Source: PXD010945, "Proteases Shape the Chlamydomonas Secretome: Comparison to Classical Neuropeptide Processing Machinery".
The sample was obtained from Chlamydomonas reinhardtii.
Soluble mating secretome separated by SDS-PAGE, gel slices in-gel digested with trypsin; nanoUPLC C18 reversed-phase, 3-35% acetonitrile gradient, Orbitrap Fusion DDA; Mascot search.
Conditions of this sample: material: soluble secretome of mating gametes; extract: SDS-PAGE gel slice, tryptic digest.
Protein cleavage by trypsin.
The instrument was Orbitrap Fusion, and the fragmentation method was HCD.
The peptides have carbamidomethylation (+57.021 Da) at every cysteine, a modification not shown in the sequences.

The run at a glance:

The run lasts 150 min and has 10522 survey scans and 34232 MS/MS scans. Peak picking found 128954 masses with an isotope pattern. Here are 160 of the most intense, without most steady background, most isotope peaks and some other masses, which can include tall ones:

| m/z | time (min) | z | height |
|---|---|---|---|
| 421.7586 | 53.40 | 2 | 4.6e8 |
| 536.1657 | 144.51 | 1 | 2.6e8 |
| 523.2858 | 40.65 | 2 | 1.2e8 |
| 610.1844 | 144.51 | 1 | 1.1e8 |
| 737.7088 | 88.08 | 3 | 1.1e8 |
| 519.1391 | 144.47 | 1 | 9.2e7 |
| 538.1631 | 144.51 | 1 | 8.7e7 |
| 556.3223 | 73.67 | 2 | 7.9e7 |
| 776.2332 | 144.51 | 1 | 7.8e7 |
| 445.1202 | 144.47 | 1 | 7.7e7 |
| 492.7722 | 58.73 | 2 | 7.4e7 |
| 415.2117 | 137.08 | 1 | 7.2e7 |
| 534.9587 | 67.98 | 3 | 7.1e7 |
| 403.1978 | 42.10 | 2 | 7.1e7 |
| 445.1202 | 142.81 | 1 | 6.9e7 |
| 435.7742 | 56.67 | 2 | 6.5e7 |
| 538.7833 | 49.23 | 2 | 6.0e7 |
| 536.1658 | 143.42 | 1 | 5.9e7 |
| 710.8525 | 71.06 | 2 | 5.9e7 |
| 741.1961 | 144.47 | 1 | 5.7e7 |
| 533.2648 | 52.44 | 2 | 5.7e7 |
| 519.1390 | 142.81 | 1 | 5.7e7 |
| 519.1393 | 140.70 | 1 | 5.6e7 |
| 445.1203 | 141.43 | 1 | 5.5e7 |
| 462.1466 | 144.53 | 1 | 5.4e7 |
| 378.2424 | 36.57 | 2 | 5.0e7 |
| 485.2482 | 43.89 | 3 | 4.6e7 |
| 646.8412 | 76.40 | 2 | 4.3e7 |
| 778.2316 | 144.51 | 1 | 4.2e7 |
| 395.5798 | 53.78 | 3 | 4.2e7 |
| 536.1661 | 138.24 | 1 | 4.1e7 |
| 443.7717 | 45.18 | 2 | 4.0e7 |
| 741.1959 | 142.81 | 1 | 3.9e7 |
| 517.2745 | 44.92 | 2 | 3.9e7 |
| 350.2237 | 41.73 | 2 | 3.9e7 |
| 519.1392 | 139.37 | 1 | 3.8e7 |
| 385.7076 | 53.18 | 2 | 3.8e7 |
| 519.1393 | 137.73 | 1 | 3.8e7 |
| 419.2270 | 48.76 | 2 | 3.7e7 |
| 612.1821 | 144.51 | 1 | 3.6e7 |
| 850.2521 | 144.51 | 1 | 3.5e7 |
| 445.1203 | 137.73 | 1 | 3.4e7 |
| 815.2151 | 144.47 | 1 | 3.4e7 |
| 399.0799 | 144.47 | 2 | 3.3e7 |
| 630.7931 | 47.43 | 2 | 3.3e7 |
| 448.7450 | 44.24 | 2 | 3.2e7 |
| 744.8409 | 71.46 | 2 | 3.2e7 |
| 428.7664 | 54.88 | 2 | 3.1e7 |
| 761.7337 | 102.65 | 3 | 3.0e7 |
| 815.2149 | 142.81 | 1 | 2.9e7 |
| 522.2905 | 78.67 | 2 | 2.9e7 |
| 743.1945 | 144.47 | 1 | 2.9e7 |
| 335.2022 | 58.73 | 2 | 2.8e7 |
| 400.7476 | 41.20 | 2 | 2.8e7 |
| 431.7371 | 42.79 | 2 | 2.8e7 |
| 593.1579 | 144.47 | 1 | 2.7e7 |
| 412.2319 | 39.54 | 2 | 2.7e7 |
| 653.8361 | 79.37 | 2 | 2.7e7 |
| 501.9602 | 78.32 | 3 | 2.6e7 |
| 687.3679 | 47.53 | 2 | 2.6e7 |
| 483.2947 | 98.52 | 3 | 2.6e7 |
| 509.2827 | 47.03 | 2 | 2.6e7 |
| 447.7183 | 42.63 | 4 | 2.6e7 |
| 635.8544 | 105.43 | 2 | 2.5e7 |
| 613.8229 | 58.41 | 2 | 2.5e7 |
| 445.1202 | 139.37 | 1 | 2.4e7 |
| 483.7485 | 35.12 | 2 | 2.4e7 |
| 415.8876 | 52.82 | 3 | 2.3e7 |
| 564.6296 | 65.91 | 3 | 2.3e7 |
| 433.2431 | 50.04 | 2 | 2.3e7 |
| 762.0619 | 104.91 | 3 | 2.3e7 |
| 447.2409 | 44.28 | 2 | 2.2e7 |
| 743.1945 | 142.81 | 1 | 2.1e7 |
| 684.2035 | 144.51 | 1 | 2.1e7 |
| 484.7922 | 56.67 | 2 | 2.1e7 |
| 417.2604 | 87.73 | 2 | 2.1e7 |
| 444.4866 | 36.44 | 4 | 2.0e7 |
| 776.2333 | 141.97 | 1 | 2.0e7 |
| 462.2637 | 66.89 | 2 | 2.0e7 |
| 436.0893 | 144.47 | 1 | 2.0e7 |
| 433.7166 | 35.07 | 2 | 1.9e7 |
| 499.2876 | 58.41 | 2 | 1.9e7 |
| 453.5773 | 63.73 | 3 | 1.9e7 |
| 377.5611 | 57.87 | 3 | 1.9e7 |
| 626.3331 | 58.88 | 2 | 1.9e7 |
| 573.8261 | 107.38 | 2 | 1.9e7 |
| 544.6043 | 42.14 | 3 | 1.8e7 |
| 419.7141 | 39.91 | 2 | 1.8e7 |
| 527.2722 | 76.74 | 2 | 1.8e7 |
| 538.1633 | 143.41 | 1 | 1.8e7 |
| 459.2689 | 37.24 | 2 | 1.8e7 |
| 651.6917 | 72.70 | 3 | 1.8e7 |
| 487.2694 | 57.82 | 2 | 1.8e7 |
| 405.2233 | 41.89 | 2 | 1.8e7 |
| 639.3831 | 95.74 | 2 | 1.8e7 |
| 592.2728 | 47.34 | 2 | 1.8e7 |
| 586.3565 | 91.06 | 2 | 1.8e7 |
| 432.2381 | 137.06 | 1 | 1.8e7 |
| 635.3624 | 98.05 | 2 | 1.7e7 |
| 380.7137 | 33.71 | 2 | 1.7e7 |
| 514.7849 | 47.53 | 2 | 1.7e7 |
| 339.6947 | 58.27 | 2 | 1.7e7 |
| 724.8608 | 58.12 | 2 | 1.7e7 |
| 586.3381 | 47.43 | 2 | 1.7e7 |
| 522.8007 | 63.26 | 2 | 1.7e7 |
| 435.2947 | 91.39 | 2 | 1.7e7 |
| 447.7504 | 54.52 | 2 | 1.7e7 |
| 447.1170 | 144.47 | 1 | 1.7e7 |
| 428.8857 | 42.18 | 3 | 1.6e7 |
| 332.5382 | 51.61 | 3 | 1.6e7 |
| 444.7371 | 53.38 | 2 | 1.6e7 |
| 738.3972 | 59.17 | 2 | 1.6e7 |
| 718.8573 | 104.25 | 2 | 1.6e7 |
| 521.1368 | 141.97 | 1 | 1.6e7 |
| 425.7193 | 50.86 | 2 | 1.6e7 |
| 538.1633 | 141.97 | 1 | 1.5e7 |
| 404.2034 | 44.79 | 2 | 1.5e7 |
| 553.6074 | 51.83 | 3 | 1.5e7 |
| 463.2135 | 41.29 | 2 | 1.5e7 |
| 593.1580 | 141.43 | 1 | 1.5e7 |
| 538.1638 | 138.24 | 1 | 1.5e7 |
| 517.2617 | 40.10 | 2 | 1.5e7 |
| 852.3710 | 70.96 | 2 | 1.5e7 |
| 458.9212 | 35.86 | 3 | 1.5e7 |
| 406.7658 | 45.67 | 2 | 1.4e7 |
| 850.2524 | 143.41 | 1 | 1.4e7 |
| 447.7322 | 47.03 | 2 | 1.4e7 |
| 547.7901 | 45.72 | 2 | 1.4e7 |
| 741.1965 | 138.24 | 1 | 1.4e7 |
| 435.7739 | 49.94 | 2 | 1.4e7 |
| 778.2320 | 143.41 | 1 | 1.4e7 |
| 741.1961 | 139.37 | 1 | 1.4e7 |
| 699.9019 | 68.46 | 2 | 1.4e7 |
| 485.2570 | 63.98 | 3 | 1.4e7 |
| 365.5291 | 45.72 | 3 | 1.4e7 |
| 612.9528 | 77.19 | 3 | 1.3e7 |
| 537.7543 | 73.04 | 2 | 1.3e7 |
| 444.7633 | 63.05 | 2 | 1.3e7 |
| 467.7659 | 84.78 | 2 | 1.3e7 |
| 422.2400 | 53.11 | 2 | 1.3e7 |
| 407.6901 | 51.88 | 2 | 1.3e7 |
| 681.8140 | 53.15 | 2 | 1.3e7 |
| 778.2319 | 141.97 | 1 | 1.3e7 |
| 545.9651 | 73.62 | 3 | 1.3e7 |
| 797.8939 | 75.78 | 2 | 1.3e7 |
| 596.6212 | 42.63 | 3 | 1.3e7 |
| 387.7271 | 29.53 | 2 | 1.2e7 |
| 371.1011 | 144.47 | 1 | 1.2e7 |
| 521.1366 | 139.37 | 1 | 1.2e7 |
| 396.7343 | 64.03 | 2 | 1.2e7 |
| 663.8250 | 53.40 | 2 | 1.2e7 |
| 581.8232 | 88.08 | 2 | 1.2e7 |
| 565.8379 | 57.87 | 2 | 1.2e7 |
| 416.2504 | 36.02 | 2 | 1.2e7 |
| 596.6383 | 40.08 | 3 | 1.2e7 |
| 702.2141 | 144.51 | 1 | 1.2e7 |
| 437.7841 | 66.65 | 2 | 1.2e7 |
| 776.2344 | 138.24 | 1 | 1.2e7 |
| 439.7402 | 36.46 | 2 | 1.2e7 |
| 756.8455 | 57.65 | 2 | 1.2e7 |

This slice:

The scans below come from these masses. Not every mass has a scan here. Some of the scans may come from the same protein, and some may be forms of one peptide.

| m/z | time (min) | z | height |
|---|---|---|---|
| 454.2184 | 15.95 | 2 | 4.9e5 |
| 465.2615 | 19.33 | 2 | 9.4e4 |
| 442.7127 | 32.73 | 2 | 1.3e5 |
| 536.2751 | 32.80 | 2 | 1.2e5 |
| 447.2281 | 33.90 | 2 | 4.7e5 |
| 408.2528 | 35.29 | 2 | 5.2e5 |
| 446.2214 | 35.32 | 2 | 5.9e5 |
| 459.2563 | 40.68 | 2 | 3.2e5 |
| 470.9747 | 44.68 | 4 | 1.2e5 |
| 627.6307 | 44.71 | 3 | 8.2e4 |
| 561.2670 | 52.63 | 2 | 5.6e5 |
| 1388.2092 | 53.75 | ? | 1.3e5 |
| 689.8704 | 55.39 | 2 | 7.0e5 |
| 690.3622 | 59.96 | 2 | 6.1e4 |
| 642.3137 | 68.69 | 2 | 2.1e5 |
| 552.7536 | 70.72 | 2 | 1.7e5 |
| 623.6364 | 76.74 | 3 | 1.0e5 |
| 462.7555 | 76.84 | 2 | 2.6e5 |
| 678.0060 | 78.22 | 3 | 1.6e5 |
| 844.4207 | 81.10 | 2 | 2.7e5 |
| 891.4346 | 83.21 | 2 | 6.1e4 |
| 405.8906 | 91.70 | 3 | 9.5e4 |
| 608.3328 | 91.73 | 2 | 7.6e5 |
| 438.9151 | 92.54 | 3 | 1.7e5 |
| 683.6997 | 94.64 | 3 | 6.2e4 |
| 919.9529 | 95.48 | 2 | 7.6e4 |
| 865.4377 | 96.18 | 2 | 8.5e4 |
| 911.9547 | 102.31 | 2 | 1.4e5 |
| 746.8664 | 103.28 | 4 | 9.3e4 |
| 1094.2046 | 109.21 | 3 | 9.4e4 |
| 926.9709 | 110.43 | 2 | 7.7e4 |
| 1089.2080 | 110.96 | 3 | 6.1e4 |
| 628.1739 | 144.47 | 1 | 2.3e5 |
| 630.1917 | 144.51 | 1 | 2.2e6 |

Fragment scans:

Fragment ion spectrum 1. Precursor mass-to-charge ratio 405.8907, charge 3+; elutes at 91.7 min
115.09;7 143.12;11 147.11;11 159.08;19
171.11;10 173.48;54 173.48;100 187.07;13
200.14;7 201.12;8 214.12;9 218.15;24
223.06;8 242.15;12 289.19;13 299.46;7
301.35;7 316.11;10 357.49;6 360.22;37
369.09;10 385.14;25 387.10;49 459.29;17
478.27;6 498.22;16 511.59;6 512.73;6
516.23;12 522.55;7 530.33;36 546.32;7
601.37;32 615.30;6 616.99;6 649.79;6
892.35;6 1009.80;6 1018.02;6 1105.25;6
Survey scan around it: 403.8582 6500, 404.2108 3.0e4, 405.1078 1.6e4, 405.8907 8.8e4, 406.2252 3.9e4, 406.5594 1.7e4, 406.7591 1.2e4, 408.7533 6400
Possible sequences:
* DAESLVAAVAAAK (confidence 0.99)
Peak annotations: 143.12 [int(VA-28)]; 147.11 [y1]; 159.08 [a2]; 171.11 [int(VA)]; 187.07 [b2]; 200.14 [y2-18]; 201.12 [y2-17]; 214.12 [int(AAA)]; 218.15 [y2]; 242.15 [int(VAA)]; 289.19 [y3]; 316.11 [b3]; 360.22 [y4]; 385.14 [b4-18]; 459.29 [y5]; 498.22 [b5-18]; 516.23 [b5]; 530.33 [y6]; 601.37 [y7]; 615.30 [b6]

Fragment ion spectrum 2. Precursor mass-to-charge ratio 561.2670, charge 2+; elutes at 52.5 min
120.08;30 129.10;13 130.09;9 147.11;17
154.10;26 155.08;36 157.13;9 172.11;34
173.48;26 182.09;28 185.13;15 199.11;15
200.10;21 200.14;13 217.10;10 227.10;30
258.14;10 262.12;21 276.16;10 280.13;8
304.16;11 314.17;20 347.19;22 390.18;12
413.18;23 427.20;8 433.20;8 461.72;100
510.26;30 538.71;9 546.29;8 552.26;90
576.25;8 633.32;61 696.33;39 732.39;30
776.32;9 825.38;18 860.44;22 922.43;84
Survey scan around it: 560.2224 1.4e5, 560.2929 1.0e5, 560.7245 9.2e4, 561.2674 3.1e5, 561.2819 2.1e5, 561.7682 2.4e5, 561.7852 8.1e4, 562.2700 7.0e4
Possible sequences:
* QAPEWYAEK (confidence 0.99)
Peak annotations: 129.10 [y1-18]; 130.09 [y1-17]; 147.11 [y1]; 172.11 [a2]; 182.09 [b2-18]; 199.11 [int(PE-28)]; 200.10 [b2]; 227.10 [int(PE)]; 258.14 [y2-18]; 276.16 [y2]; 280.13 [b3-17]; 347.19 [y3]; 413.18 [int(PEW)]; 461.72 [y7^2]; 510.26 [y4]; 552.26 [prec-18^2]; 576.25 [int(PEWY)]; 696.33 [y5]; 776.32 [int(PEWYAE)]; 825.38 [y6]; 922.43 [y7]
Looks chimeric with: FNQVSLEER, 2+, precursor 561.28. Ions: 262.12 [b2]; 304.16 [y2]; 390.18 [b3]; 433.20 [y3]; 546.29 [y4]; 633.32 [y5]; 732.39 [y6]; 860.44 [y7]

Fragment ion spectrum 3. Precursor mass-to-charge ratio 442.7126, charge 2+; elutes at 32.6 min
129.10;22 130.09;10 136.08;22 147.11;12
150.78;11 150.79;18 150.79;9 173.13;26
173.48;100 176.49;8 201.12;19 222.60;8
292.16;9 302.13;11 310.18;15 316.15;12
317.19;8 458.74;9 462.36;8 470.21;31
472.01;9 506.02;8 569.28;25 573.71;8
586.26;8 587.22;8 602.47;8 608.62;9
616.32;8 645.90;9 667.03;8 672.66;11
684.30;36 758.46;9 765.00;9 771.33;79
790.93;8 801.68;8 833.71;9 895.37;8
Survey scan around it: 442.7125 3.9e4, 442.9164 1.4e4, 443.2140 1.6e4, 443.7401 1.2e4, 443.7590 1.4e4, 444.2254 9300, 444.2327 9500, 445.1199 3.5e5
Possible sequences:
* LSDVCYK (confidence 0.99)
Peak annotations: 129.10 [y1-18]; 130.09 [y1-17]; 136.08 [Imm-Y]; 147.11 [y1]; 173.13 [a2]; 201.12 [b2]; 292.16 [y2-18]; 302.13 [int(SDV)]; 310.18 [y2]; 316.15 [b3]; 470.21 [y3]; 569.28 [y4]; 684.30 [y5]; 771.33 [y6]

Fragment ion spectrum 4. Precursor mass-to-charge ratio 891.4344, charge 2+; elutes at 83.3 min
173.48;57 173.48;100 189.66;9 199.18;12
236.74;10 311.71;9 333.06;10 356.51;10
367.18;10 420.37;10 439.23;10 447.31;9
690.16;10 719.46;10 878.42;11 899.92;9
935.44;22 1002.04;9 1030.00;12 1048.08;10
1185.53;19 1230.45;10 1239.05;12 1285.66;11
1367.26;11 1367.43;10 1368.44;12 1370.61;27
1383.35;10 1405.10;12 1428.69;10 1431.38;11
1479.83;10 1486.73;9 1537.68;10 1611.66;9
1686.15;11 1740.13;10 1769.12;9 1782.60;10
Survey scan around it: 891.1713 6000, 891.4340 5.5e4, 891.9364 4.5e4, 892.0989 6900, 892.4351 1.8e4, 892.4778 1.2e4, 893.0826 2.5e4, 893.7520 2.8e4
Possible sequences:
* LLNAGGASYGPAWEGYR (confidence 0.90)
Peak annotations: 199.18 [a2]; 878.42 [y7]; 935.44 [y8]; 1185.53 [y10]; 1370.61 [y13]; 1537.68 [y15-18]

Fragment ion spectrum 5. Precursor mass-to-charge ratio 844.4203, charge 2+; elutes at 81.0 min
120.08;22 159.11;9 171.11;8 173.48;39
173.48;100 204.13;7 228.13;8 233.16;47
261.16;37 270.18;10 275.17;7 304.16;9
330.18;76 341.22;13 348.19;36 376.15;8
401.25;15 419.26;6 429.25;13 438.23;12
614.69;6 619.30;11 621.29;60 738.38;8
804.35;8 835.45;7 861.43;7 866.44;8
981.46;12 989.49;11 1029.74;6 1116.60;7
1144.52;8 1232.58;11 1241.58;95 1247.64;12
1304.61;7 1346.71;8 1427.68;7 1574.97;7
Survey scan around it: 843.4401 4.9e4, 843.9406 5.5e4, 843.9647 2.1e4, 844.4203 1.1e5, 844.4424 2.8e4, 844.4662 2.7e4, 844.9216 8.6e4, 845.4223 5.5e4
Possible sequences:
* FLSVPYDQNSVYAGK (confidence 0.99)
Peak annotations: 120.08 [Imm-F]; 204.13 [y2]; 233.16 [a2]; 261.16 [b2]; 275.17 [y3]; 330.18 [b3-18]; 348.19 [b3]; 376.15 [int(PYD)]; 429.25 [b4-18]; 438.23 [y4]; 621.29 [y11^2]; 738.38 [y7]; 866.44 [y8]; 981.46 [y9]; 1144.52 [y10]; 1241.58 [y11]; 1427.68 [y13]
Looks chimeric with: VAVLANEQELSVEER, 2+, precursor 843.44. Ions: 171.11 [b2]; 270.18 [b3]; 304.16 [y2]; 619.30 [y5]; 861.43 [y7]; 989.49 [y8]; 1232.58 [y10]

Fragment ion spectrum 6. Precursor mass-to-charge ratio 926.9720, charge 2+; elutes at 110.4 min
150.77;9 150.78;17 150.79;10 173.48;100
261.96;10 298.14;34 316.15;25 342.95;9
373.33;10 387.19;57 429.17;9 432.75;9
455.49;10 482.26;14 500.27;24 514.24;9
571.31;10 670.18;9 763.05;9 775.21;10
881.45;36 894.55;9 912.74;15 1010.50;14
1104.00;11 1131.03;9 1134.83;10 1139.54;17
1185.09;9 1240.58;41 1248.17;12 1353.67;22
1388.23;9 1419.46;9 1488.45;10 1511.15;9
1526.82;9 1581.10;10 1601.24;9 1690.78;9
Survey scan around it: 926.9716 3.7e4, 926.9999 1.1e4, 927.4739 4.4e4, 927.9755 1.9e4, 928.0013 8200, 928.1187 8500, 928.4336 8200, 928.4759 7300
Possible sequences:
* DSLAIITEEPFVAYER (confidence 0.90)
Peak annotations: 298.14 [b3-18]; 316.15 [b3]; 387.19 [b4]; 482.26 [b5-18]; 500.27 [b5]; 881.45 [y7]; 1010.50 [y8]; 1139.54 [y9]; 1240.58 [y10]; 1353.67 [y11]

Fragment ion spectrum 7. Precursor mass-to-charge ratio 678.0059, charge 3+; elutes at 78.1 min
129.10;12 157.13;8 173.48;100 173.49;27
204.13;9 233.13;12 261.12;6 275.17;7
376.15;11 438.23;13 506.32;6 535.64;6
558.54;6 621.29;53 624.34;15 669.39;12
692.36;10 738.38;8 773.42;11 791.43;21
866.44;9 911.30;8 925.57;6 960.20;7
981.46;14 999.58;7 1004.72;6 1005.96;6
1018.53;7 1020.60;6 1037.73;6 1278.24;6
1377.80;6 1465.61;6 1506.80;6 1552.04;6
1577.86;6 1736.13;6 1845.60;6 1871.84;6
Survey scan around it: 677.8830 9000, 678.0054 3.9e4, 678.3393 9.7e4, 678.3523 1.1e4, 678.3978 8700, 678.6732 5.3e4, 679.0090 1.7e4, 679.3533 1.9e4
Against scan 5, the neutral mass is about 344.17 Da heavier. Shared peaks include that scan's y2, y3, y4, y7, y8, y9 and y11^2. Shifted by that mass: that scan's b3 to 692.36 (b6 here).
Possible sequences:
* TDKFLSVPYDQNSVYAGK (confidence 0.99)
Peak annotations: 129.10 [y1-18]; 204.13 [y2]; 275.17 [y3]; 376.15 [int(PYD)]; 438.23 [y4]; 621.29 [y11^2]; 624.34 [y6]; 692.36 [b6]; 738.38 [y7]; 773.42 [b7-18]; 791.43 [b7]; 866.44 [y8]; 981.46 [y9]

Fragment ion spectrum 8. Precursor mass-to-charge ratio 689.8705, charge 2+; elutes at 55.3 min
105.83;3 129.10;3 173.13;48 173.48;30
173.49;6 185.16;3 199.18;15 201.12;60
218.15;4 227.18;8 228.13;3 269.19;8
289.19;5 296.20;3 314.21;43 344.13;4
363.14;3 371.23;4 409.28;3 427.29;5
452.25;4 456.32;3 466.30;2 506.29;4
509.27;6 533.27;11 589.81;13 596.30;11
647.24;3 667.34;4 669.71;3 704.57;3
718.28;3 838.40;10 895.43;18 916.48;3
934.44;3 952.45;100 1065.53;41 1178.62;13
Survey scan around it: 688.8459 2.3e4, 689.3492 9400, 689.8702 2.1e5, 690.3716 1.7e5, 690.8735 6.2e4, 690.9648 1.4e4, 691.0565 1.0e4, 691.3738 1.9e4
Possible sequences:
* TVILGGGNASGYAAK (confidence 0.99)
Peak annotations: 129.10 [y1-18]; 173.13 [a2]; 199.18 [int(IL-28)]; 201.12 [b2]; 218.15 [y2]; 227.18 [int(IL)]; 228.13 [int(LGG)]; 289.19 [y3]; 296.20 [b3-18]; 314.21 [b3]; 409.28 [b4-18]; 427.29 [b4]; 452.25 [y4]; 466.30 [b5-18]; 509.27 [y5]; 533.27 [y12^2]; 589.81 [y13^2]; 596.30 [y6]; 667.34 [y7]; 838.40 [y9]; 895.43 [y10]; 934.44 [y11-18]; 952.45 [y11]; 1065.53 [y12]; 1178.62 [y13]

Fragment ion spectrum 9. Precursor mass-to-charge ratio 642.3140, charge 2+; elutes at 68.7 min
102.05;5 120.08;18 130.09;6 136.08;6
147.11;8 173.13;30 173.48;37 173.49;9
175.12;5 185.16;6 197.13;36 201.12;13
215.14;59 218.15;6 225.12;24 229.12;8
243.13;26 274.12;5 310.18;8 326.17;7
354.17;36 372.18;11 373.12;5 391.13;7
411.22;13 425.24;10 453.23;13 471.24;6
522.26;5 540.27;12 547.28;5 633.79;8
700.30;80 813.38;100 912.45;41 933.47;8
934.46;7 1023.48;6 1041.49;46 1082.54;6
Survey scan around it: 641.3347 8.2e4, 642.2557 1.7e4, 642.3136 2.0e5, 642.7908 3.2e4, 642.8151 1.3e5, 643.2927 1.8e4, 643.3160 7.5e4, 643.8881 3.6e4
Possible sequences:
* ELEVICETYK (confidence 0.99)
Peak annotations: 102.05 [a1]; 130.09 [y1-17]; 136.08 [Imm-Y]; 147.11 [y1]; 201.12 [int(EV-28)]; 215.14 [a2]; 225.12 [b2-18]; 229.12 [int(EV)]; 243.13 [b2]; 274.12 [int(IC)]; 310.18 [y2]; 354.17 [b3-18]; 372.18 [b3]; 373.12 [int(CET-18)]; 391.13 [int(CET)]; 411.22 [y3]; 453.23 [b4-18]; 471.24 [b4]; 522.26 [y4-18]; 540.27 [y4]; 700.30 [y5]; 813.38 [y6]; 912.45 [y7]; 1023.48 [y8-18]; 1041.49 [y8]

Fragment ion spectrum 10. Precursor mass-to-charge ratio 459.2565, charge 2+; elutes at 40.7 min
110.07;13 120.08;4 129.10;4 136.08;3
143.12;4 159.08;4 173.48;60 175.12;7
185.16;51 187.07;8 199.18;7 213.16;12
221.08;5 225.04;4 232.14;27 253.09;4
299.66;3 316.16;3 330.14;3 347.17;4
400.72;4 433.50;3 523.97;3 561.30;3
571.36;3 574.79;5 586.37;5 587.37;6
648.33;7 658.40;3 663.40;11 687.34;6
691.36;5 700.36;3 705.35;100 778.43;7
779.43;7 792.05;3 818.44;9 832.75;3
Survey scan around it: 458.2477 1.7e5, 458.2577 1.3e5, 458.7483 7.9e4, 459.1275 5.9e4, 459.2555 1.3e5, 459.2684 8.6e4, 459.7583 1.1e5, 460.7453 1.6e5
Possible sequences:
* VLGSTIDGR (confidence 0.99)
Peak annotations: 175.12 [y1]; 185.16 [a2]; 213.16 [b2]; 232.14 [y2]; 330.14 [y3-17]; 347.17 [y3]; 400.72 [y8-18^2]; 561.30 [y5]; 648.33 [y6]; 687.34 [y7-18]; 705.35 [y7]; 818.44 [y8]

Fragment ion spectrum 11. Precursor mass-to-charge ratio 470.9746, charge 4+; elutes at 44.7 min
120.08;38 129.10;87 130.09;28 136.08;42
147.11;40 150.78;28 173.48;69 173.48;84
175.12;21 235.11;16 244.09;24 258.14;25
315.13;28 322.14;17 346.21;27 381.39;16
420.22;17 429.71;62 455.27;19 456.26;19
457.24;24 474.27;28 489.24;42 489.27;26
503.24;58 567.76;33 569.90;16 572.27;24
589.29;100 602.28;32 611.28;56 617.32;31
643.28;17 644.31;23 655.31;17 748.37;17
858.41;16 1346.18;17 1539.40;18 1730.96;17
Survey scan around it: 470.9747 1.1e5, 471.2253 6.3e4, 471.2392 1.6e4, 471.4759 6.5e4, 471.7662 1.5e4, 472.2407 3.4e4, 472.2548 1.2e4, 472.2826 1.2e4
Possible sequences:
* SKGYAHVDFESADQAQK (confidence 0.99)
Peak annotations: 120.08 [Imm-F]; 129.10 [y1-18]; 130.09 [y1-17]; 136.08 [Imm-Y]; 147.11 [y1]; 235.11 [int(YA)]; 244.09 [int(DQ)]; 258.14 [y2-17]; 315.13 [int(ADQ)]; 346.21 [y3]; 420.22 [int(KGYA)]; 429.71 [b8^2]; 456.26 [y4-18]; 457.24 [y4-17]; 474.27 [y4]; 489.24 [b5-18]; 503.24 [b9^2]; 567.76 [b10^2]; 572.27 [y5-17]; 589.29 [y5]; 602.28 [b11-18^2]; 611.28 [b11^2]; 644.31 [b6]; 858.41 [b8]

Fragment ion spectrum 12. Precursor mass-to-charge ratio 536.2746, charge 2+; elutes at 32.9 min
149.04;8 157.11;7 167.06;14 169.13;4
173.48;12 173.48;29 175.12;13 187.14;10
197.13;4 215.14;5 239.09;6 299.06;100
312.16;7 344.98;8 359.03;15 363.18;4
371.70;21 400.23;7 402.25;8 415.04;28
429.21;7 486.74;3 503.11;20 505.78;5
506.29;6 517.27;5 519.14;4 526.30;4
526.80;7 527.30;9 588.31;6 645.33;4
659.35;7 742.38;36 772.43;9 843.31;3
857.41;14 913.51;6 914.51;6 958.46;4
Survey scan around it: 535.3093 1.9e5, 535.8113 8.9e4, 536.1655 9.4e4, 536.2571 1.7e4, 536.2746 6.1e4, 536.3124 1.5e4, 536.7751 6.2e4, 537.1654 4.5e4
Possible sequences:
* LTDPQDGVAR (confidence 0.99)
Peak annotations: 157.11 [y1-18]; 175.12 [y1]; 187.14 [a2]; 197.13 [b2-18]; 215.14 [b2]; 312.16 [b3-18]; 363.18 [y7-17^2]; 371.70 [y7^2]; 402.25 [y4]; 429.21 [y8^2]; 517.27 [y5]; 645.33 [y6]; 742.38 [y7]; 857.41 [y8]; 958.46 [y9]

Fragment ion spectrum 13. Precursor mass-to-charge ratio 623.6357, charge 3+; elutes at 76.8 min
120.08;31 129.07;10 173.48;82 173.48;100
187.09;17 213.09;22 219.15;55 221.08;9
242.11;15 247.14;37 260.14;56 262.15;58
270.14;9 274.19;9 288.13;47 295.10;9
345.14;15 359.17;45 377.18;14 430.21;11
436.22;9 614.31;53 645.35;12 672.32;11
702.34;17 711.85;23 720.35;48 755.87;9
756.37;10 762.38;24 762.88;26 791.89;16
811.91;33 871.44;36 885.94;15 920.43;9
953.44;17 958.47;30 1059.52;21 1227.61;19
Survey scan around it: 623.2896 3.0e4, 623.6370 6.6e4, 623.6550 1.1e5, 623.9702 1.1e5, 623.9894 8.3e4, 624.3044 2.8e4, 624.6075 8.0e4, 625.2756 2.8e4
Possible sequences:
* TWAAPDPATSPESFHVR (confidence 0.99)
Peak annotations: 120.08 [Imm-F]; 213.09 [int(PD)]; 260.14 [a2]; 270.14 [int(PAT)]; 274.19 [y2]; 288.13 [b2]; 359.17 [b3]; 430.21 [b4]; 436.22 [y7^2]; 614.31 [y11^2]; 645.35 [y5]; 720.35 [y13^2]; 755.87 [y14^2]; 756.37 [y14^2 iso1]; 871.44 [y7]; 958.47 [y8]; 1059.52 [y9]; 1227.61 [y11]

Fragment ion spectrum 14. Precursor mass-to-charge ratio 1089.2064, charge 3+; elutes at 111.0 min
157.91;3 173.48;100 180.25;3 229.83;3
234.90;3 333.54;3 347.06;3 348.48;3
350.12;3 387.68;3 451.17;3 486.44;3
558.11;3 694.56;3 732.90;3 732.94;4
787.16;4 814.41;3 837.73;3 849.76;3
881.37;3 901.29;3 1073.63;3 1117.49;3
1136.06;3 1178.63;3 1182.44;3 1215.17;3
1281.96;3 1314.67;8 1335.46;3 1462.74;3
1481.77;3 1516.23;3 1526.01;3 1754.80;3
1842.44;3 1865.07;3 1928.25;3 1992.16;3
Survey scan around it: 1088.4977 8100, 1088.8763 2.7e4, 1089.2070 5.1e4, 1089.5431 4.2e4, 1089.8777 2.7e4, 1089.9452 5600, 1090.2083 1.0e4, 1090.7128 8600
Possible sequences:
* M[Oxidation]MATSVPGVYAVGDVAAFPLTSVATGQESHVR at M+1 (confidence 0.35)
* MM[Oxidation]ATSVPGVYAVGDVAAFPLTSVATGQESHVR at M+1 (confidence 0.25)
* something unlisted (confidence 0.40)
Positional isomers that this scan does not fully resolve.
Peak annotations for the leading candidate: 350.12 [b3]; 451.17 [b4]; 1314.67 [y26^2]; 1481.77 [y14]

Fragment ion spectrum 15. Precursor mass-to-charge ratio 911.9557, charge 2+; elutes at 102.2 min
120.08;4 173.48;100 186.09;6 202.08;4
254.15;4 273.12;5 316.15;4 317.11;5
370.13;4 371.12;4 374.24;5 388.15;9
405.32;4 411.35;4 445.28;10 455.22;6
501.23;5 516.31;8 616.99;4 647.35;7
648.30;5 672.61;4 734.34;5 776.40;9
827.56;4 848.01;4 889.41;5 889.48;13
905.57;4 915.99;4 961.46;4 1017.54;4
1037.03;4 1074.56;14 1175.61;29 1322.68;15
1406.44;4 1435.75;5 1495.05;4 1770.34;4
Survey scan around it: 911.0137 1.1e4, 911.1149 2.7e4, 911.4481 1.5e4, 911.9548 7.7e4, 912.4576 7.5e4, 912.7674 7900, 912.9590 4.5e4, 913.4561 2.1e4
Possible sequences:
* ANSDLFTGQLEMAAGGIK (confidence 0.99)
Peak annotations: 120.08 [Imm-F]; 186.09 [b2]; 202.08 [int(NS)]; 273.12 [b3]; 316.15 [int(SDL)]; 317.11 [int(NSD)]; 370.13 [b4-18]; 371.12 [b4-17]; 374.24 [y4]; 388.15 [b4]; 445.28 [y5]; 501.23 [b5]; 516.31 [y6]; 647.35 [y7]; 648.30 [b6]; 776.40 [y8]; 889.48 [y9]; 1017.54 [y10]; 1074.56 [y11]; 1175.61 [y12]; 1322.68 [y13]; 1435.75 [y14]

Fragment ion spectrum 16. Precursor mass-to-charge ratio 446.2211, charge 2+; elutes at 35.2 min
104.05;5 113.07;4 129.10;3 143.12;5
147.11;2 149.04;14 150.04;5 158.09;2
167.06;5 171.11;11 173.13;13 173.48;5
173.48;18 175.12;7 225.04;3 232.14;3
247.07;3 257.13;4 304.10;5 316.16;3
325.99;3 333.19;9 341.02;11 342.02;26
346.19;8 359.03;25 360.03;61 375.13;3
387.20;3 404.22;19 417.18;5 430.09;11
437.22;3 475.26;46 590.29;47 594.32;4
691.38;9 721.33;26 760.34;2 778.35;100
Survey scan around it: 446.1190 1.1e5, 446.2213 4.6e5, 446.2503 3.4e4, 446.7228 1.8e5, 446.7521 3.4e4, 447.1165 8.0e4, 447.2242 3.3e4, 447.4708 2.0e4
Possible sequences:
* IGMDAATGR (confidence 0.99)
Peak annotations: 104.05 [Imm-M]; 143.12 [a2]; 158.09 [y1-17]; 171.11 [b2]; 175.12 [y1]; 232.14 [y2]; 247.07 [int(MD)]; 304.10 [int(GMD)]; 316.16 [y3-17]; 333.19 [y3]; 375.13 [int(GMDA)]; 387.20 [y4-17]; 404.22 [y4]; 417.18 [b4]; 437.22 [prec-18^2]; 475.26 [y5]; 590.29 [y6]; 721.33 [y7]; 760.34 [y8-18]; 778.35 [y8]

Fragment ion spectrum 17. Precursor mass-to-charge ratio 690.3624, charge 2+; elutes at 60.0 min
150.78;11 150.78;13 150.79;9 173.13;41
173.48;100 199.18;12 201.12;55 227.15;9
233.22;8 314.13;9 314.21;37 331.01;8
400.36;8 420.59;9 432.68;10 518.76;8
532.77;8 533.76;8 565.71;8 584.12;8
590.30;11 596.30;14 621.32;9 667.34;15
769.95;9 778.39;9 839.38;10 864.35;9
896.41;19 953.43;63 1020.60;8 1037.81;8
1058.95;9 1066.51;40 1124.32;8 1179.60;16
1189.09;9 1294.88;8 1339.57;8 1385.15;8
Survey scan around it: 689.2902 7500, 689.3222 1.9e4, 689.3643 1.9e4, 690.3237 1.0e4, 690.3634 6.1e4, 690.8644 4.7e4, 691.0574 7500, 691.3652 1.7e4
Compared with scan 8, the neutral mass is about 0.98 Da heavier. The peaks in common include scan 8's b2, b3, y6 and y7. Shifted by that mass, divided by the ion's charge: scan 8's y9 to 839.38, y10 to 896.41, y11 to 953.43, y12 to 1066.51, y12^2 to 533.76.
Possible sequences:
* TVILGGGN[Deamidated]ASGYAAK (confidence 0.98)
Peak annotations: 173.13 [a2]; 201.12 [b2]; 314.21 [b3]; 533.76 [y12^2]; 590.30 [y13^2]; 596.30 [y6]; 667.34 [y7]; 839.38 [y9]; 896.41 [y10]; 953.43 [y11]; 1066.51 [y12]; 1179.60 [y13]

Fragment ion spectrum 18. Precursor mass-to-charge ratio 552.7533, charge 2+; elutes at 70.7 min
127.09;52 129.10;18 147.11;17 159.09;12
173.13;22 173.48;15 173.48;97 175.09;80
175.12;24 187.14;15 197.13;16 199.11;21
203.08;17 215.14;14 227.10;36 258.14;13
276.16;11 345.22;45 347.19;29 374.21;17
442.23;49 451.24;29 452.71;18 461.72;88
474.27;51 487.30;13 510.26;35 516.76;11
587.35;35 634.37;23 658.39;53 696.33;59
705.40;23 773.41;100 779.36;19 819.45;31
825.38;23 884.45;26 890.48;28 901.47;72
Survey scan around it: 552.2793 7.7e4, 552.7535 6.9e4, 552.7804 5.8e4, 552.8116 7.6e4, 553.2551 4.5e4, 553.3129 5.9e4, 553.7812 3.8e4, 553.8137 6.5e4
Against scan 2, this peptide measures about 17.03 Da lighter. The peaks in common include scan 2's y1, y2, y3, y4, y5, y6 and y7^2.
Possible sequences:
* [Gln->pyro-Glu]-QAPEWYAEK (confidence 0.99)
Peak annotations: 129.10 [y1-18]; 147.11 [y1]; 159.09 [Imm-W]; 258.14 [y2-18]; 276.16 [y2]; 347.19 [y3]; 452.71 [y7-18^2]; 461.72 [y7^2]; 510.26 [y4]; 696.33 [y5]; 825.38 [y6]
Looks chimeric with: AMQDALEGLR, 2+, precursor 552.28. Ions: 175.12 [y1]; 203.08 [b2]; 345.22 [y3]; 474.27 [y4]; 587.35 [y5]; 658.39 [y6]; 773.41 [y7]; 901.47 [y8]

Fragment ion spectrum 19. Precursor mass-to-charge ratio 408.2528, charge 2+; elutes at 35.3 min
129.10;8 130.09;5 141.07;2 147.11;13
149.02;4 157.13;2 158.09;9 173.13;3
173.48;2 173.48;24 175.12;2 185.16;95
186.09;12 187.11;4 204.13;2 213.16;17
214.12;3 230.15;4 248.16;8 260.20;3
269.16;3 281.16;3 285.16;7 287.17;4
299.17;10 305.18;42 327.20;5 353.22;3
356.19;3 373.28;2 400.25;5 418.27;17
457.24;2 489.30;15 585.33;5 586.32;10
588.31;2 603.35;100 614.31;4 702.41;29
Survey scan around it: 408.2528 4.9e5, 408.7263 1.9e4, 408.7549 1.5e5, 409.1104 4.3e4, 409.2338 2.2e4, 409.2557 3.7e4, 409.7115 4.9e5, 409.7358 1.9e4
Possible sequences:
* LVNAIGTK (confidence 0.99)
Peak annotations: 129.10 [y1-18]; 130.09 [y1-17]; 147.11 [y1]; 158.09 [int(NA-28)]; 185.16 [a2]; 186.09 [int(NA)]; 213.16 [b2]; 214.12 [int(VN)]; 230.15 [y2-18]; 248.16 [y2]; 285.16 [int(VNA)]; 287.17 [y3-18]; 299.17 [int(NAI)]; 305.18 [y3]; 327.20 [b3]; 356.19 [int(NAIG)]; 400.25 [y4-18]; 418.27 [y4]; 489.30 [y5]; 585.33 [y6-18]; 586.32 [y6-17]; 603.35 [y6]; 702.41 [y7]

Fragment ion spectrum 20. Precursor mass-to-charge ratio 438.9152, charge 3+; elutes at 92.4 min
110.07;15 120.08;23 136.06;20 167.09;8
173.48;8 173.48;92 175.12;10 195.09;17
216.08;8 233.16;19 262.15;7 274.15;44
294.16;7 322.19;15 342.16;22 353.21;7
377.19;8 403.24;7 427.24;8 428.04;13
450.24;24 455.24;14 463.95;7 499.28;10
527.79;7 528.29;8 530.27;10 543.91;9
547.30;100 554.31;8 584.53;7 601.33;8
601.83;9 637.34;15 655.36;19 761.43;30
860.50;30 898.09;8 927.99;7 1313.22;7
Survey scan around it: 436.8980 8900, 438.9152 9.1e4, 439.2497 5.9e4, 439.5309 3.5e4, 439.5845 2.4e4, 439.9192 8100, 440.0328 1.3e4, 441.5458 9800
Possible sequences:
* LFGHVTLPQFR (confidence 0.99)
Peak annotations: 110.07 [Imm-H]; 120.08 [Imm-F]; 167.09 [int(GH-28)]; 175.12 [y1]; 195.09 [int(GH)]; 233.16 [a2]; 274.15 [y4^2]; 294.16 [int(GHV)]; 322.19 [y2]; 342.16 [int(FGH)]; 427.24 [a4]; 450.24 [y3]; 455.24 [b4]; 499.28 [y8^2]; 527.79 [y9^2]; 528.29 [y9^2 iso1]; 530.27 [y4-17]; 547.30 [y4]; 554.31 [b5]; 601.33 [y10^2]; 601.83 [y10^2 iso1]; 637.34 [b6-18]; 655.36 [b6]; 761.43 [y6]; 860.50 [y7]

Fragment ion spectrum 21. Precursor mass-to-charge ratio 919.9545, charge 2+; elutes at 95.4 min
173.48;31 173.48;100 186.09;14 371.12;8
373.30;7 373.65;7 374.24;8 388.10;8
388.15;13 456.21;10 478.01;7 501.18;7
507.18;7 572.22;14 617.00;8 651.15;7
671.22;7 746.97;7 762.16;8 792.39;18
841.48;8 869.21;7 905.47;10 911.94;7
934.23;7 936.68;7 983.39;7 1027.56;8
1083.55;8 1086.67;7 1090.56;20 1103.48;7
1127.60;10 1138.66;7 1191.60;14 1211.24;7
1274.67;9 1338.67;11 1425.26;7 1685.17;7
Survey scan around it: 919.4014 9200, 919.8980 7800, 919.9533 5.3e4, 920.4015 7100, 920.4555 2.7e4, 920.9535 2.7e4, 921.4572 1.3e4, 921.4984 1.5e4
Against scan 15, the neutral mass is about 16.00 Da heavier. Recurring here: scan 15's b2, b4 and y4. Moved by the same mass: scan 15's y8 to 792.39, y9 to 905.47, y11 to 1090.56, y12 to 1191.60, y13 to 1338.67.
Possible sequences:
* ANSDLFTGQLEM[Oxidation]AAGGIK (confidence 0.90)
Peak annotations: 186.09 [b2]; 371.12 [b4-17]; 374.24 [y4]; 388.15 [b4]; 792.39 [y8]; 841.48 [y9-64]; 905.47 [y9]; 1090.56 [y11]; 1127.60 [y12-64]; 1191.60 [y12]; 1274.67 [y13-64]; 1338.67 [y13]

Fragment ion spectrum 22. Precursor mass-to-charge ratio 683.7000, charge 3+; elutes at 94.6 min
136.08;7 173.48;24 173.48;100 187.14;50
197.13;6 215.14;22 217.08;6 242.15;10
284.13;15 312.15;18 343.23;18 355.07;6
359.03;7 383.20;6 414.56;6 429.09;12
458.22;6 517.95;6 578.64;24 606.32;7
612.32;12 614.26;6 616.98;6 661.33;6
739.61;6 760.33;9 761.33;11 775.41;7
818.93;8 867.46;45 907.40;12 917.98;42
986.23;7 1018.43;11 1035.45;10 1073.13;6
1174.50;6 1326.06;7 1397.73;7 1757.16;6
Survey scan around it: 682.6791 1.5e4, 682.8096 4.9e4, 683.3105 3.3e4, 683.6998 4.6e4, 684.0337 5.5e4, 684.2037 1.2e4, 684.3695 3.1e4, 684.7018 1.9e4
Possible sequences:
* TLTPSQFCRPLEIYPVK (confidence 0.90)
Peak annotations: 136.08 [Imm-Y]; 187.14 [a2]; 197.13 [b2-18]; 215.14 [b2]; 343.23 [y3]; 578.64 [y14^3]; 612.32 [y15^3]; 818.93 [y13^2]; 867.46 [y14^2]; 917.98 [y15^2]

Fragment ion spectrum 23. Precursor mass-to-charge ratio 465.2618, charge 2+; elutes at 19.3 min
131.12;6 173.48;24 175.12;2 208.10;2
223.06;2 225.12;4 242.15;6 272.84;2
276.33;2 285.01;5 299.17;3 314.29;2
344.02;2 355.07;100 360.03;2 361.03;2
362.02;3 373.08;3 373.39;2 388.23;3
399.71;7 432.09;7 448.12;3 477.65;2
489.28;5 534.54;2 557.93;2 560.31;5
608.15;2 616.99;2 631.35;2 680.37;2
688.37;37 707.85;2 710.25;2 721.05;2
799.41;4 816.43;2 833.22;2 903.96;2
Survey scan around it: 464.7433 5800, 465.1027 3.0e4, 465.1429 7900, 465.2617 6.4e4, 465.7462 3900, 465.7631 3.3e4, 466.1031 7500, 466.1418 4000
Possible sequences:
* LQGAATAAAR (confidence 0.99)
Peak annotations: 175.12 [y1]; 225.12 [b2-17]; 242.15 [b2]; 299.17 [b3]; 388.23 [y4]; 399.71 [y9-18^2]; 489.28 [y5]; 560.31 [y6]; 631.35 [y7]; 688.37 [y8]; 799.41 [y9-17]; 816.43 [y9]

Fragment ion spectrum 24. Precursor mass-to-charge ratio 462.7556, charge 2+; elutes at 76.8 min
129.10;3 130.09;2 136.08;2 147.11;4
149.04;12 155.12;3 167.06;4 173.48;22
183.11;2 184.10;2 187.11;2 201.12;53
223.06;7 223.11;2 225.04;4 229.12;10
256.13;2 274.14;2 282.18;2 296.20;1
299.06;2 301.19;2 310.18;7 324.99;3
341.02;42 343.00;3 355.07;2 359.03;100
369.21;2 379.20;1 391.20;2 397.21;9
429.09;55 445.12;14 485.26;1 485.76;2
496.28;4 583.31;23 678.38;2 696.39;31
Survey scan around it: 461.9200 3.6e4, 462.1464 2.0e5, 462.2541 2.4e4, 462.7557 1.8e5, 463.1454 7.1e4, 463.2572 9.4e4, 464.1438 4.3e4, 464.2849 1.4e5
Possible sequences:
* DLLTATYK (confidence 0.99)
Peak annotations: 129.10 [y1-18]; 130.09 [y1-17]; 136.08 [Imm-Y]; 147.11 [y1]; 201.12 [a2]; 229.12 [b2]; 256.13 [int(TAT-18)]; 274.14 [int(TAT)]; 310.18 [y2]; 496.28 [b5-18]; 583.31 [y5]; 678.38 [y6-18]; 696.39 [y6]

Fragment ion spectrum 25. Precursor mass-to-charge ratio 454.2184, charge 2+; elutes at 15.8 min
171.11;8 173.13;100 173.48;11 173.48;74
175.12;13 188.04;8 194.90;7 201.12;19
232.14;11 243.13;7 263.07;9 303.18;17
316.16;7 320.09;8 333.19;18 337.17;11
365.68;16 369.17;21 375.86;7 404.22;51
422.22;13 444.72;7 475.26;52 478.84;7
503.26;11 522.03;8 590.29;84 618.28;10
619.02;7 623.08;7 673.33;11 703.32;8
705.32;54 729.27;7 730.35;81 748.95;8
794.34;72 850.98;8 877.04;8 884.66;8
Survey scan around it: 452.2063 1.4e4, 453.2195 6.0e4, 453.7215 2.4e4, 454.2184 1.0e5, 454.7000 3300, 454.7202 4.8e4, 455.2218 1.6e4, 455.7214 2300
Relative to scan 16, this peptide measures about 15.99 Da heavier. Recurring here: scan 16's b2, y1, y2, y3, y4, y5 and y6. Shifted by that mass: scan 16's y8 to 794.34.
Possible sequences:
* IGM[Oxidation]DAATGR (confidence 0.99)
Peak annotations: 171.11 [b2]; 175.12 [y1]; 232.14 [y2]; 316.16 [y3-17]; 320.09 [int(GM[Oxidation]D)]; 333.19 [y3]; 337.17 [y7-64^2]; 369.17 [y7^2]; 404.22 [y4]; 422.22 [prec-64^2]; 475.26 [y5]; 590.29 [y6]; 673.33 [y7-64]; 730.35 [y8-64]; 794.34 [y8]

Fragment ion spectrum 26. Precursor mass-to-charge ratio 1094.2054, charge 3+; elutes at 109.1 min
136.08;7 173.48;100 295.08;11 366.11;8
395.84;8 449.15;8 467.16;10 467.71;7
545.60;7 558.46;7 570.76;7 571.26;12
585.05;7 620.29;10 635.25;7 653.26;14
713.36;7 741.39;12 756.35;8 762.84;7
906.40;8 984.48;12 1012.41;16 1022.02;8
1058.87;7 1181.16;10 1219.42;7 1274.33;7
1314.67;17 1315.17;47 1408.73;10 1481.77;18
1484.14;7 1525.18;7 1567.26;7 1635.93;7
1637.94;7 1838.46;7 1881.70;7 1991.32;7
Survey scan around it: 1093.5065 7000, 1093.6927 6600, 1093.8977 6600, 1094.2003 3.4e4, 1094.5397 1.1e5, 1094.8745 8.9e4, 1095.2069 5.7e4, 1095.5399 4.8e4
Possible sequences:
* M[Oxidation]M[Oxidation]ATSVPGVYAVGDVAAFPLTSVATGQESHVR (confidence 0.90)
Peak annotations: 136.08 [Imm-Y]; 295.08 [b2]; 366.11 [b3]; 449.15 [b4-18]; 467.16 [b4]; 635.25 [b6-18]; 653.26 [b6]; 741.39 [y14^2]; 906.40 [b9]; 984.48 [y9]; 1314.67 [y26^2]; 1315.17 [y26^2 iso1]; 1481.77 [y14]

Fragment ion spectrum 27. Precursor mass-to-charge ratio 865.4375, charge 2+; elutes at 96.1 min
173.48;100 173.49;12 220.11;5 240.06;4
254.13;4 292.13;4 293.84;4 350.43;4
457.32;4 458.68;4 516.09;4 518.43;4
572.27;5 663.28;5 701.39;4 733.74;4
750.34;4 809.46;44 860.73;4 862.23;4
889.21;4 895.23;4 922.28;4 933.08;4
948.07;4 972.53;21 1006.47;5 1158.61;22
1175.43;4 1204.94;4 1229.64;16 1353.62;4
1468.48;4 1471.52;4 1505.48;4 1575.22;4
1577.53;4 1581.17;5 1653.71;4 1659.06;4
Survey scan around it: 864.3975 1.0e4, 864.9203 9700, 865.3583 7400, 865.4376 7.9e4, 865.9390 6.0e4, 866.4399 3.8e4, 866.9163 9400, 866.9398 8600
Possible sequences:
* DGSIQAWYPNNPVLR (confidence 0.90)
Peak annotations: 572.27 [b6]; 809.46 [y7]; 972.53 [y8]; 1158.61 [y9]; 1229.64 [y10]

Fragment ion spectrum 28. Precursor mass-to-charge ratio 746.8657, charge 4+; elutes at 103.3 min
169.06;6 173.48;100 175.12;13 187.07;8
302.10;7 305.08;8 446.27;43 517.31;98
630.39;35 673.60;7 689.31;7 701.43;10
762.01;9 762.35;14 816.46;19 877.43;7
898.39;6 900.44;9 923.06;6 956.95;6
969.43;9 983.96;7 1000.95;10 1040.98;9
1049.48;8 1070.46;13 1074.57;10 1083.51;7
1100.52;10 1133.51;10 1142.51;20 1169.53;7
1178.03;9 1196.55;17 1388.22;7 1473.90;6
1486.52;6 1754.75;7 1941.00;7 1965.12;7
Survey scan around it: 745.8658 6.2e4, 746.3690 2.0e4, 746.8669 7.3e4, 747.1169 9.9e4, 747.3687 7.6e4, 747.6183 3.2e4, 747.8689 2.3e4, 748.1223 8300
Possible sequences:
* EGVTGFHMGALNPDKLDEADADALAATVR (confidence 0.90)
Peak annotations: 169.06 [b2-18]; 175.12 [y1]; 187.07 [b2]; 302.10 [int(DAD)]; 446.27 [y4]; 517.31 [y5]; 630.39 [y6]; 701.43 [y7]; 762.01 [b22^3]; 762.35 [b22^3 iso1]; 816.46 [y8]; 877.43 [y17-17^2]; 898.39 [b9-18]; 900.44 [y26^3]; 969.43 [b10-18]; 1040.98 [b20-17^2]; 1049.48 [b20^2]; 1100.52 [b11]; 1133.51 [b22-18^2]; 1142.51 [b22^2]; 1178.03 [b23^2]; 1196.55 [b12-18]

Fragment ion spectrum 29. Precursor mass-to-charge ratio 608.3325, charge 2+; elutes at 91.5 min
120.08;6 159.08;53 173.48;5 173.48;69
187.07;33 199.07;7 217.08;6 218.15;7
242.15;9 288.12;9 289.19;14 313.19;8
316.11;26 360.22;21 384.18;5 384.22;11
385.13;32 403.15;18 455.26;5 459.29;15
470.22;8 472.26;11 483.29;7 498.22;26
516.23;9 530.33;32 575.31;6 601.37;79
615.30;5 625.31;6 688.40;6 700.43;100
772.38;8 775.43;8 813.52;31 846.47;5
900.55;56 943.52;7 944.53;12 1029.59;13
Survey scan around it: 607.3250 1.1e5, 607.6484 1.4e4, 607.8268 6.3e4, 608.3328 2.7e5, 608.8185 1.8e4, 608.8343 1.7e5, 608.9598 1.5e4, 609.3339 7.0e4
The same neutral mass as scan 1, at another charge and at about the same time. Recurring here: that scan's b5, b6, y2, y3, y4, y5, y6 and y7.
Possible sequences:
* DAESLVAAVAAAK (confidence 0.99)
Peak annotations: 159.08 [a2]; 187.07 [b2]; 199.07 [int(ES-18)]; 217.08 [int(ES)]; 218.15 [y2]; 242.15 [int(VAA)]; 288.12 [a3]; 289.19 [y3]; 313.19 [int(AAVA)]; 316.11 [b3]; 360.22 [y4]; 385.13 [b4-18]; 403.15 [b4]; 459.29 [y5]; 498.22 [b5-18]; 516.23 [b5]; 530.33 [y6]; 601.37 [y7]; 615.30 [b6]; 700.43 [y8]; 813.52 [y9]; 900.55 [y10]; 1029.59 [y11]

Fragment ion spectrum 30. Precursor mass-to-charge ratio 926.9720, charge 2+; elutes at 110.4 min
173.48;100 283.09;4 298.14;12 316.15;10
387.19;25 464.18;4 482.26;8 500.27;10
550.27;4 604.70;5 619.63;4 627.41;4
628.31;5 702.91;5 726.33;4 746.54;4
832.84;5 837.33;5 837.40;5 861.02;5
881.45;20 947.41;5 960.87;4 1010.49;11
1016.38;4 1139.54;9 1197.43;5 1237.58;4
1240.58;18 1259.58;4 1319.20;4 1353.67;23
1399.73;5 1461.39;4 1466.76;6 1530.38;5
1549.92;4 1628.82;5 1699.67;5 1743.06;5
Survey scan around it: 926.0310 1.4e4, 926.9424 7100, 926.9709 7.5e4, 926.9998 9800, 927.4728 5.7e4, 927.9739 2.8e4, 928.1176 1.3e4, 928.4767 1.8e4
The same precursor as scan 6 and at about the same time. The peaks in common include that scan's b3, b4, b5, y7, y8, y9, y10 and y11.
Possible sequences:
* DSLAIITEEPFVAYER (confidence 0.90)
Peak annotations: 298.14 [b3-18]; 316.15 [b3]; 387.19 [b4]; 482.26 [b5-18]; 500.27 [b5]; 881.45 [y7]; 1010.49 [y8]; 1139.54 [y9]; 1240.58 [y10]; 1353.67 [y11]; 1466.76 [y12]

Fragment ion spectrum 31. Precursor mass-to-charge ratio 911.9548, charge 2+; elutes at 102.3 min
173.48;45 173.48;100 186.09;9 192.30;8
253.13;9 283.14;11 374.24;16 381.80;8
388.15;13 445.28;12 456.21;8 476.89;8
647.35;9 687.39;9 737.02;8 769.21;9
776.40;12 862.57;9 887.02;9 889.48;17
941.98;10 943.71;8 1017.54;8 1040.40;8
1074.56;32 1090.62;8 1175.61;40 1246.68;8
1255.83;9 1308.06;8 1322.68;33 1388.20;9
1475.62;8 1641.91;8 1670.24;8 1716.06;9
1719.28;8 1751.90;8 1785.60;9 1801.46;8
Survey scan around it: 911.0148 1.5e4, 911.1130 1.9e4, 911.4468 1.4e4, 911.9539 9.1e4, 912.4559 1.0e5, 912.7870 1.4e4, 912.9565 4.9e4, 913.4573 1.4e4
Same precursor as scan 15 and at about the same time. The peaks in common include scan 15's y5, y7, y8, y9, y10, y11, y12 and y13.
Possible sequences:
* ANSDLFTGQLEMAAGGIK (confidence 0.99)
Peak annotations: 186.09 [b2]; 374.24 [y4]; 388.15 [b4]; 445.28 [y5]; 647.35 [y7]; 776.40 [y8]; 889.48 [y9]; 1017.54 [y10]; 1074.56 [y11]; 1175.61 [y12]; 1322.68 [y13]

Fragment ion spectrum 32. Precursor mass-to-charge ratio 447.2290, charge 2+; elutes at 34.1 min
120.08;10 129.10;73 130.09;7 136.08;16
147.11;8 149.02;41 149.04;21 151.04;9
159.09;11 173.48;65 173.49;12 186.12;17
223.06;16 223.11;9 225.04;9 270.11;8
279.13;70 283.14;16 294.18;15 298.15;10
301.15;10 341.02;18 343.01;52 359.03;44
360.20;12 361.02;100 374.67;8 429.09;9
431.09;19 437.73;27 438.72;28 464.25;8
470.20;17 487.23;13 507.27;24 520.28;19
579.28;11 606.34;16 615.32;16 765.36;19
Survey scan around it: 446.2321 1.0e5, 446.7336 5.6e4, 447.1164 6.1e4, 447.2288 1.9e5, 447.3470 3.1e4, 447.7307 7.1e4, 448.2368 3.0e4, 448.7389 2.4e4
Possible sequences:
* ASEVFAGGR (confidence 0.90)
Peak annotations: 120.08 [Imm-F]; 270.11 [b3-18]; 360.20 [y4]; 438.72 [prec-17^2]; 507.27 [y5]; 606.34 [y6]

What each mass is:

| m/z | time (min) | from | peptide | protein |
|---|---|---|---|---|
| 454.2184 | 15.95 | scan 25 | IGM[Oxidation]DAATGR | RRM domain-containing protein (A0A2K3DNK6) |
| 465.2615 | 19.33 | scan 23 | LQGAATAAAR | Peptidase M14 domain-containing protein (A0A2K3CZD0) |
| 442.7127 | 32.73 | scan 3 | LSDVCYK | Uncharacterized protein (A8JDK1) |
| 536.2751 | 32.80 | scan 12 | LTDPQDGVAR | Peptidase M14 domain-containing protein (A0A2K3CZD0) |
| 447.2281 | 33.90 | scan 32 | ASEVFAGGR | Starch synthase, chloroplastic/amyloplastic (A0A2K3CQC6) |
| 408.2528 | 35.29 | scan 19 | LVNAIGTK | Starch synthase, chloroplastic/amyloplastic (A0A2K3CQC6) |
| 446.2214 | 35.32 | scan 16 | IGMDAATGR | RRM domain-containing protein (A0A2K3DNK6) |
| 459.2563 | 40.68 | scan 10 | VLGSTIDGR | Peptidase M14 domain-containing protein (A0A2K3CZD0) |
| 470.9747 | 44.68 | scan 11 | SKGYAHVDFESADQAQK | RRM domain-containing protein (A0A2K3DNK6) |
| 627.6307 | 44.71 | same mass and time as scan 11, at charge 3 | SKGYAHVDFESADQAQK | RRM domain-containing protein (A0A2K3DNK6) |
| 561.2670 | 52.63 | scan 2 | QAPEWYAEK | monodehydroascorbate reductase (NADH) (A0A2K3CPN0) |
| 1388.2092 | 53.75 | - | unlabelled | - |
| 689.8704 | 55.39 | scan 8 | TVILGGGNASGYAAK | monodehydroascorbate reductase (NADH) (A0A2K3CPN0) |
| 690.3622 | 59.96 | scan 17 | TVILGGGN[Deamidated]ASGYAAK | monodehydroascorbate reductase (NADH) (A0A2K3CPN0) |
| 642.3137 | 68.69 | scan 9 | ELEVICETYK | Uncharacterized protein (A8JDK1) |
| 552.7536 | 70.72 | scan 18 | [Gln->pyro-Glu]-QAPEWYAEK | monodehydroascorbate reductase (NADH) (A0A2K3CPN0) |
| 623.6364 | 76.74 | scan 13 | TWAAPDPATSPESFHVR | Peptidase M14 domain-containing protein (A0A2K3CZD0) |
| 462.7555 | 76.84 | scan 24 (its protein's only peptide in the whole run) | DLLTATYK | Uncharacterized protein (A0A2K3E1K3) (rests on one peptide) |
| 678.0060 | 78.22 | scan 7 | TDKFLSVPYDQNSVYAGK | Starch synthase, chloroplastic/amyloplastic (A0A2K3CQC6) |
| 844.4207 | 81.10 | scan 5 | FLSVPYDQNSVYAGK | Starch synthase, chloroplastic/amyloplastic (A0A2K3CQC6) |
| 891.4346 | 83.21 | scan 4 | LLNAGGASYGPAWEGYR | Peptidase M14 domain-containing protein (A0A2K3CZD0) |
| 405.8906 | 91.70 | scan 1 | DAESLVAAVAAAK | monodehydroascorbate reductase (NADH) (A0A2K3CPN0) |
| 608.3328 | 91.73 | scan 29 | DAESLVAAVAAAK | monodehydroascorbate reductase (NADH) (A0A2K3CPN0) |
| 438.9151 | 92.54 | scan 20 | LFGHVTLPQFR | Uncharacterized protein (A8JDK1) |
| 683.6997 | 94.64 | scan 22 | TLTPSQFCRPLEIYPVK | Uncharacterized protein (A8J4Q7) |
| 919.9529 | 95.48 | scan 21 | ANSDLFTGQLEM[Oxidation]AAGGIK | monodehydroascorbate reductase (NADH) (A0A2K3CPN0) |
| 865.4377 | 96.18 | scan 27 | DGSIQAWYPNNPVLR | Uncharacterized protein (A8J4Q7) |
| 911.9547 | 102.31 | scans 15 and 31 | ANSDLFTGQLEMAAGGIK | monodehydroascorbate reductase (NADH) (A0A2K3CPN0) |
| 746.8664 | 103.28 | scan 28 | EGVTGFHMGALNPDKLDEADADALAATVR | Starch synthase, chloroplastic/amyloplastic (A0A2K3CQC6) |
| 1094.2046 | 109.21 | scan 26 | M[Oxidation]M[Oxidation]ATSVPGVYAVGDVAAFPLTSVATGQESHVR | monodehydroascorbate reductase (NADH) (A0A2K3CPN0) |
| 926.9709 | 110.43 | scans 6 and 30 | DSLAIITEEPFVAYER | monodehydroascorbate reductase (NADH) (A0A2K3CPN0) |
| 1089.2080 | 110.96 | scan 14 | M[Oxidation]MATSVPGVYAVGDVAAFPLTSVATGQESHVR at M+1 (only a guess) | monodehydroascorbate reductase (NADH) (A0A2K3CPN0), if the peptide is right |
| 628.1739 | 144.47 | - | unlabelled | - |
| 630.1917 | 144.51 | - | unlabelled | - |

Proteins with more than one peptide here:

- Scans 1, 2, 6, 8, 15, 17, 18, 21, 26, 29, 30 and 31: 6 peptides of monodehydroascorbate reductase (NADH) (CHLRE_17g712100v5, A0A2K3CPN0). These scans cover residues 7-21, 31-46, 74-82, 148-160, 268-285 and 289-320 of its 445 residues. Scan 14 may belong here too.
- Scans 3, 9 and 20: 3 peptides of Uncharacterized protein (CHLRE_02g142126v5, A8JDK1). These scans cover residues 62-71, 143-149 and 170-180 of its 230 residues.
- Scans 4, 10, 12, 13 and 23: 5 peptides of Peptidase M14 domain-containing protein (CHLRE_13g565600v5, A0A2K3CZD0). These scans cover residues 129-145, 201-210, 223-231, 285-294 and 330-346 of its 477 residues.
- Scans 5, 7, 19, 28 and 32: 5 peptides of Starch synthase, chloroplastic/amyloplastic (CHLRE_17g721500v5, A0A2K3CQC6). These scans cover residues 363-380, 445-452, 515-543 and 545-553 of its 726 residues.
- Scans 11, 16 and 25: 2 peptides of RRM domain-containing protein (CHLRE_06g275100v5, A0A2K3DNK6). These scans cover residues 278-303 of its 519 residues.
- Scans 22 and 27: 2 peptides of Uncharacterized protein (CHLRE_09g411200v5, A8J4Q7). These scans cover residues 149-180 of its 306 residues.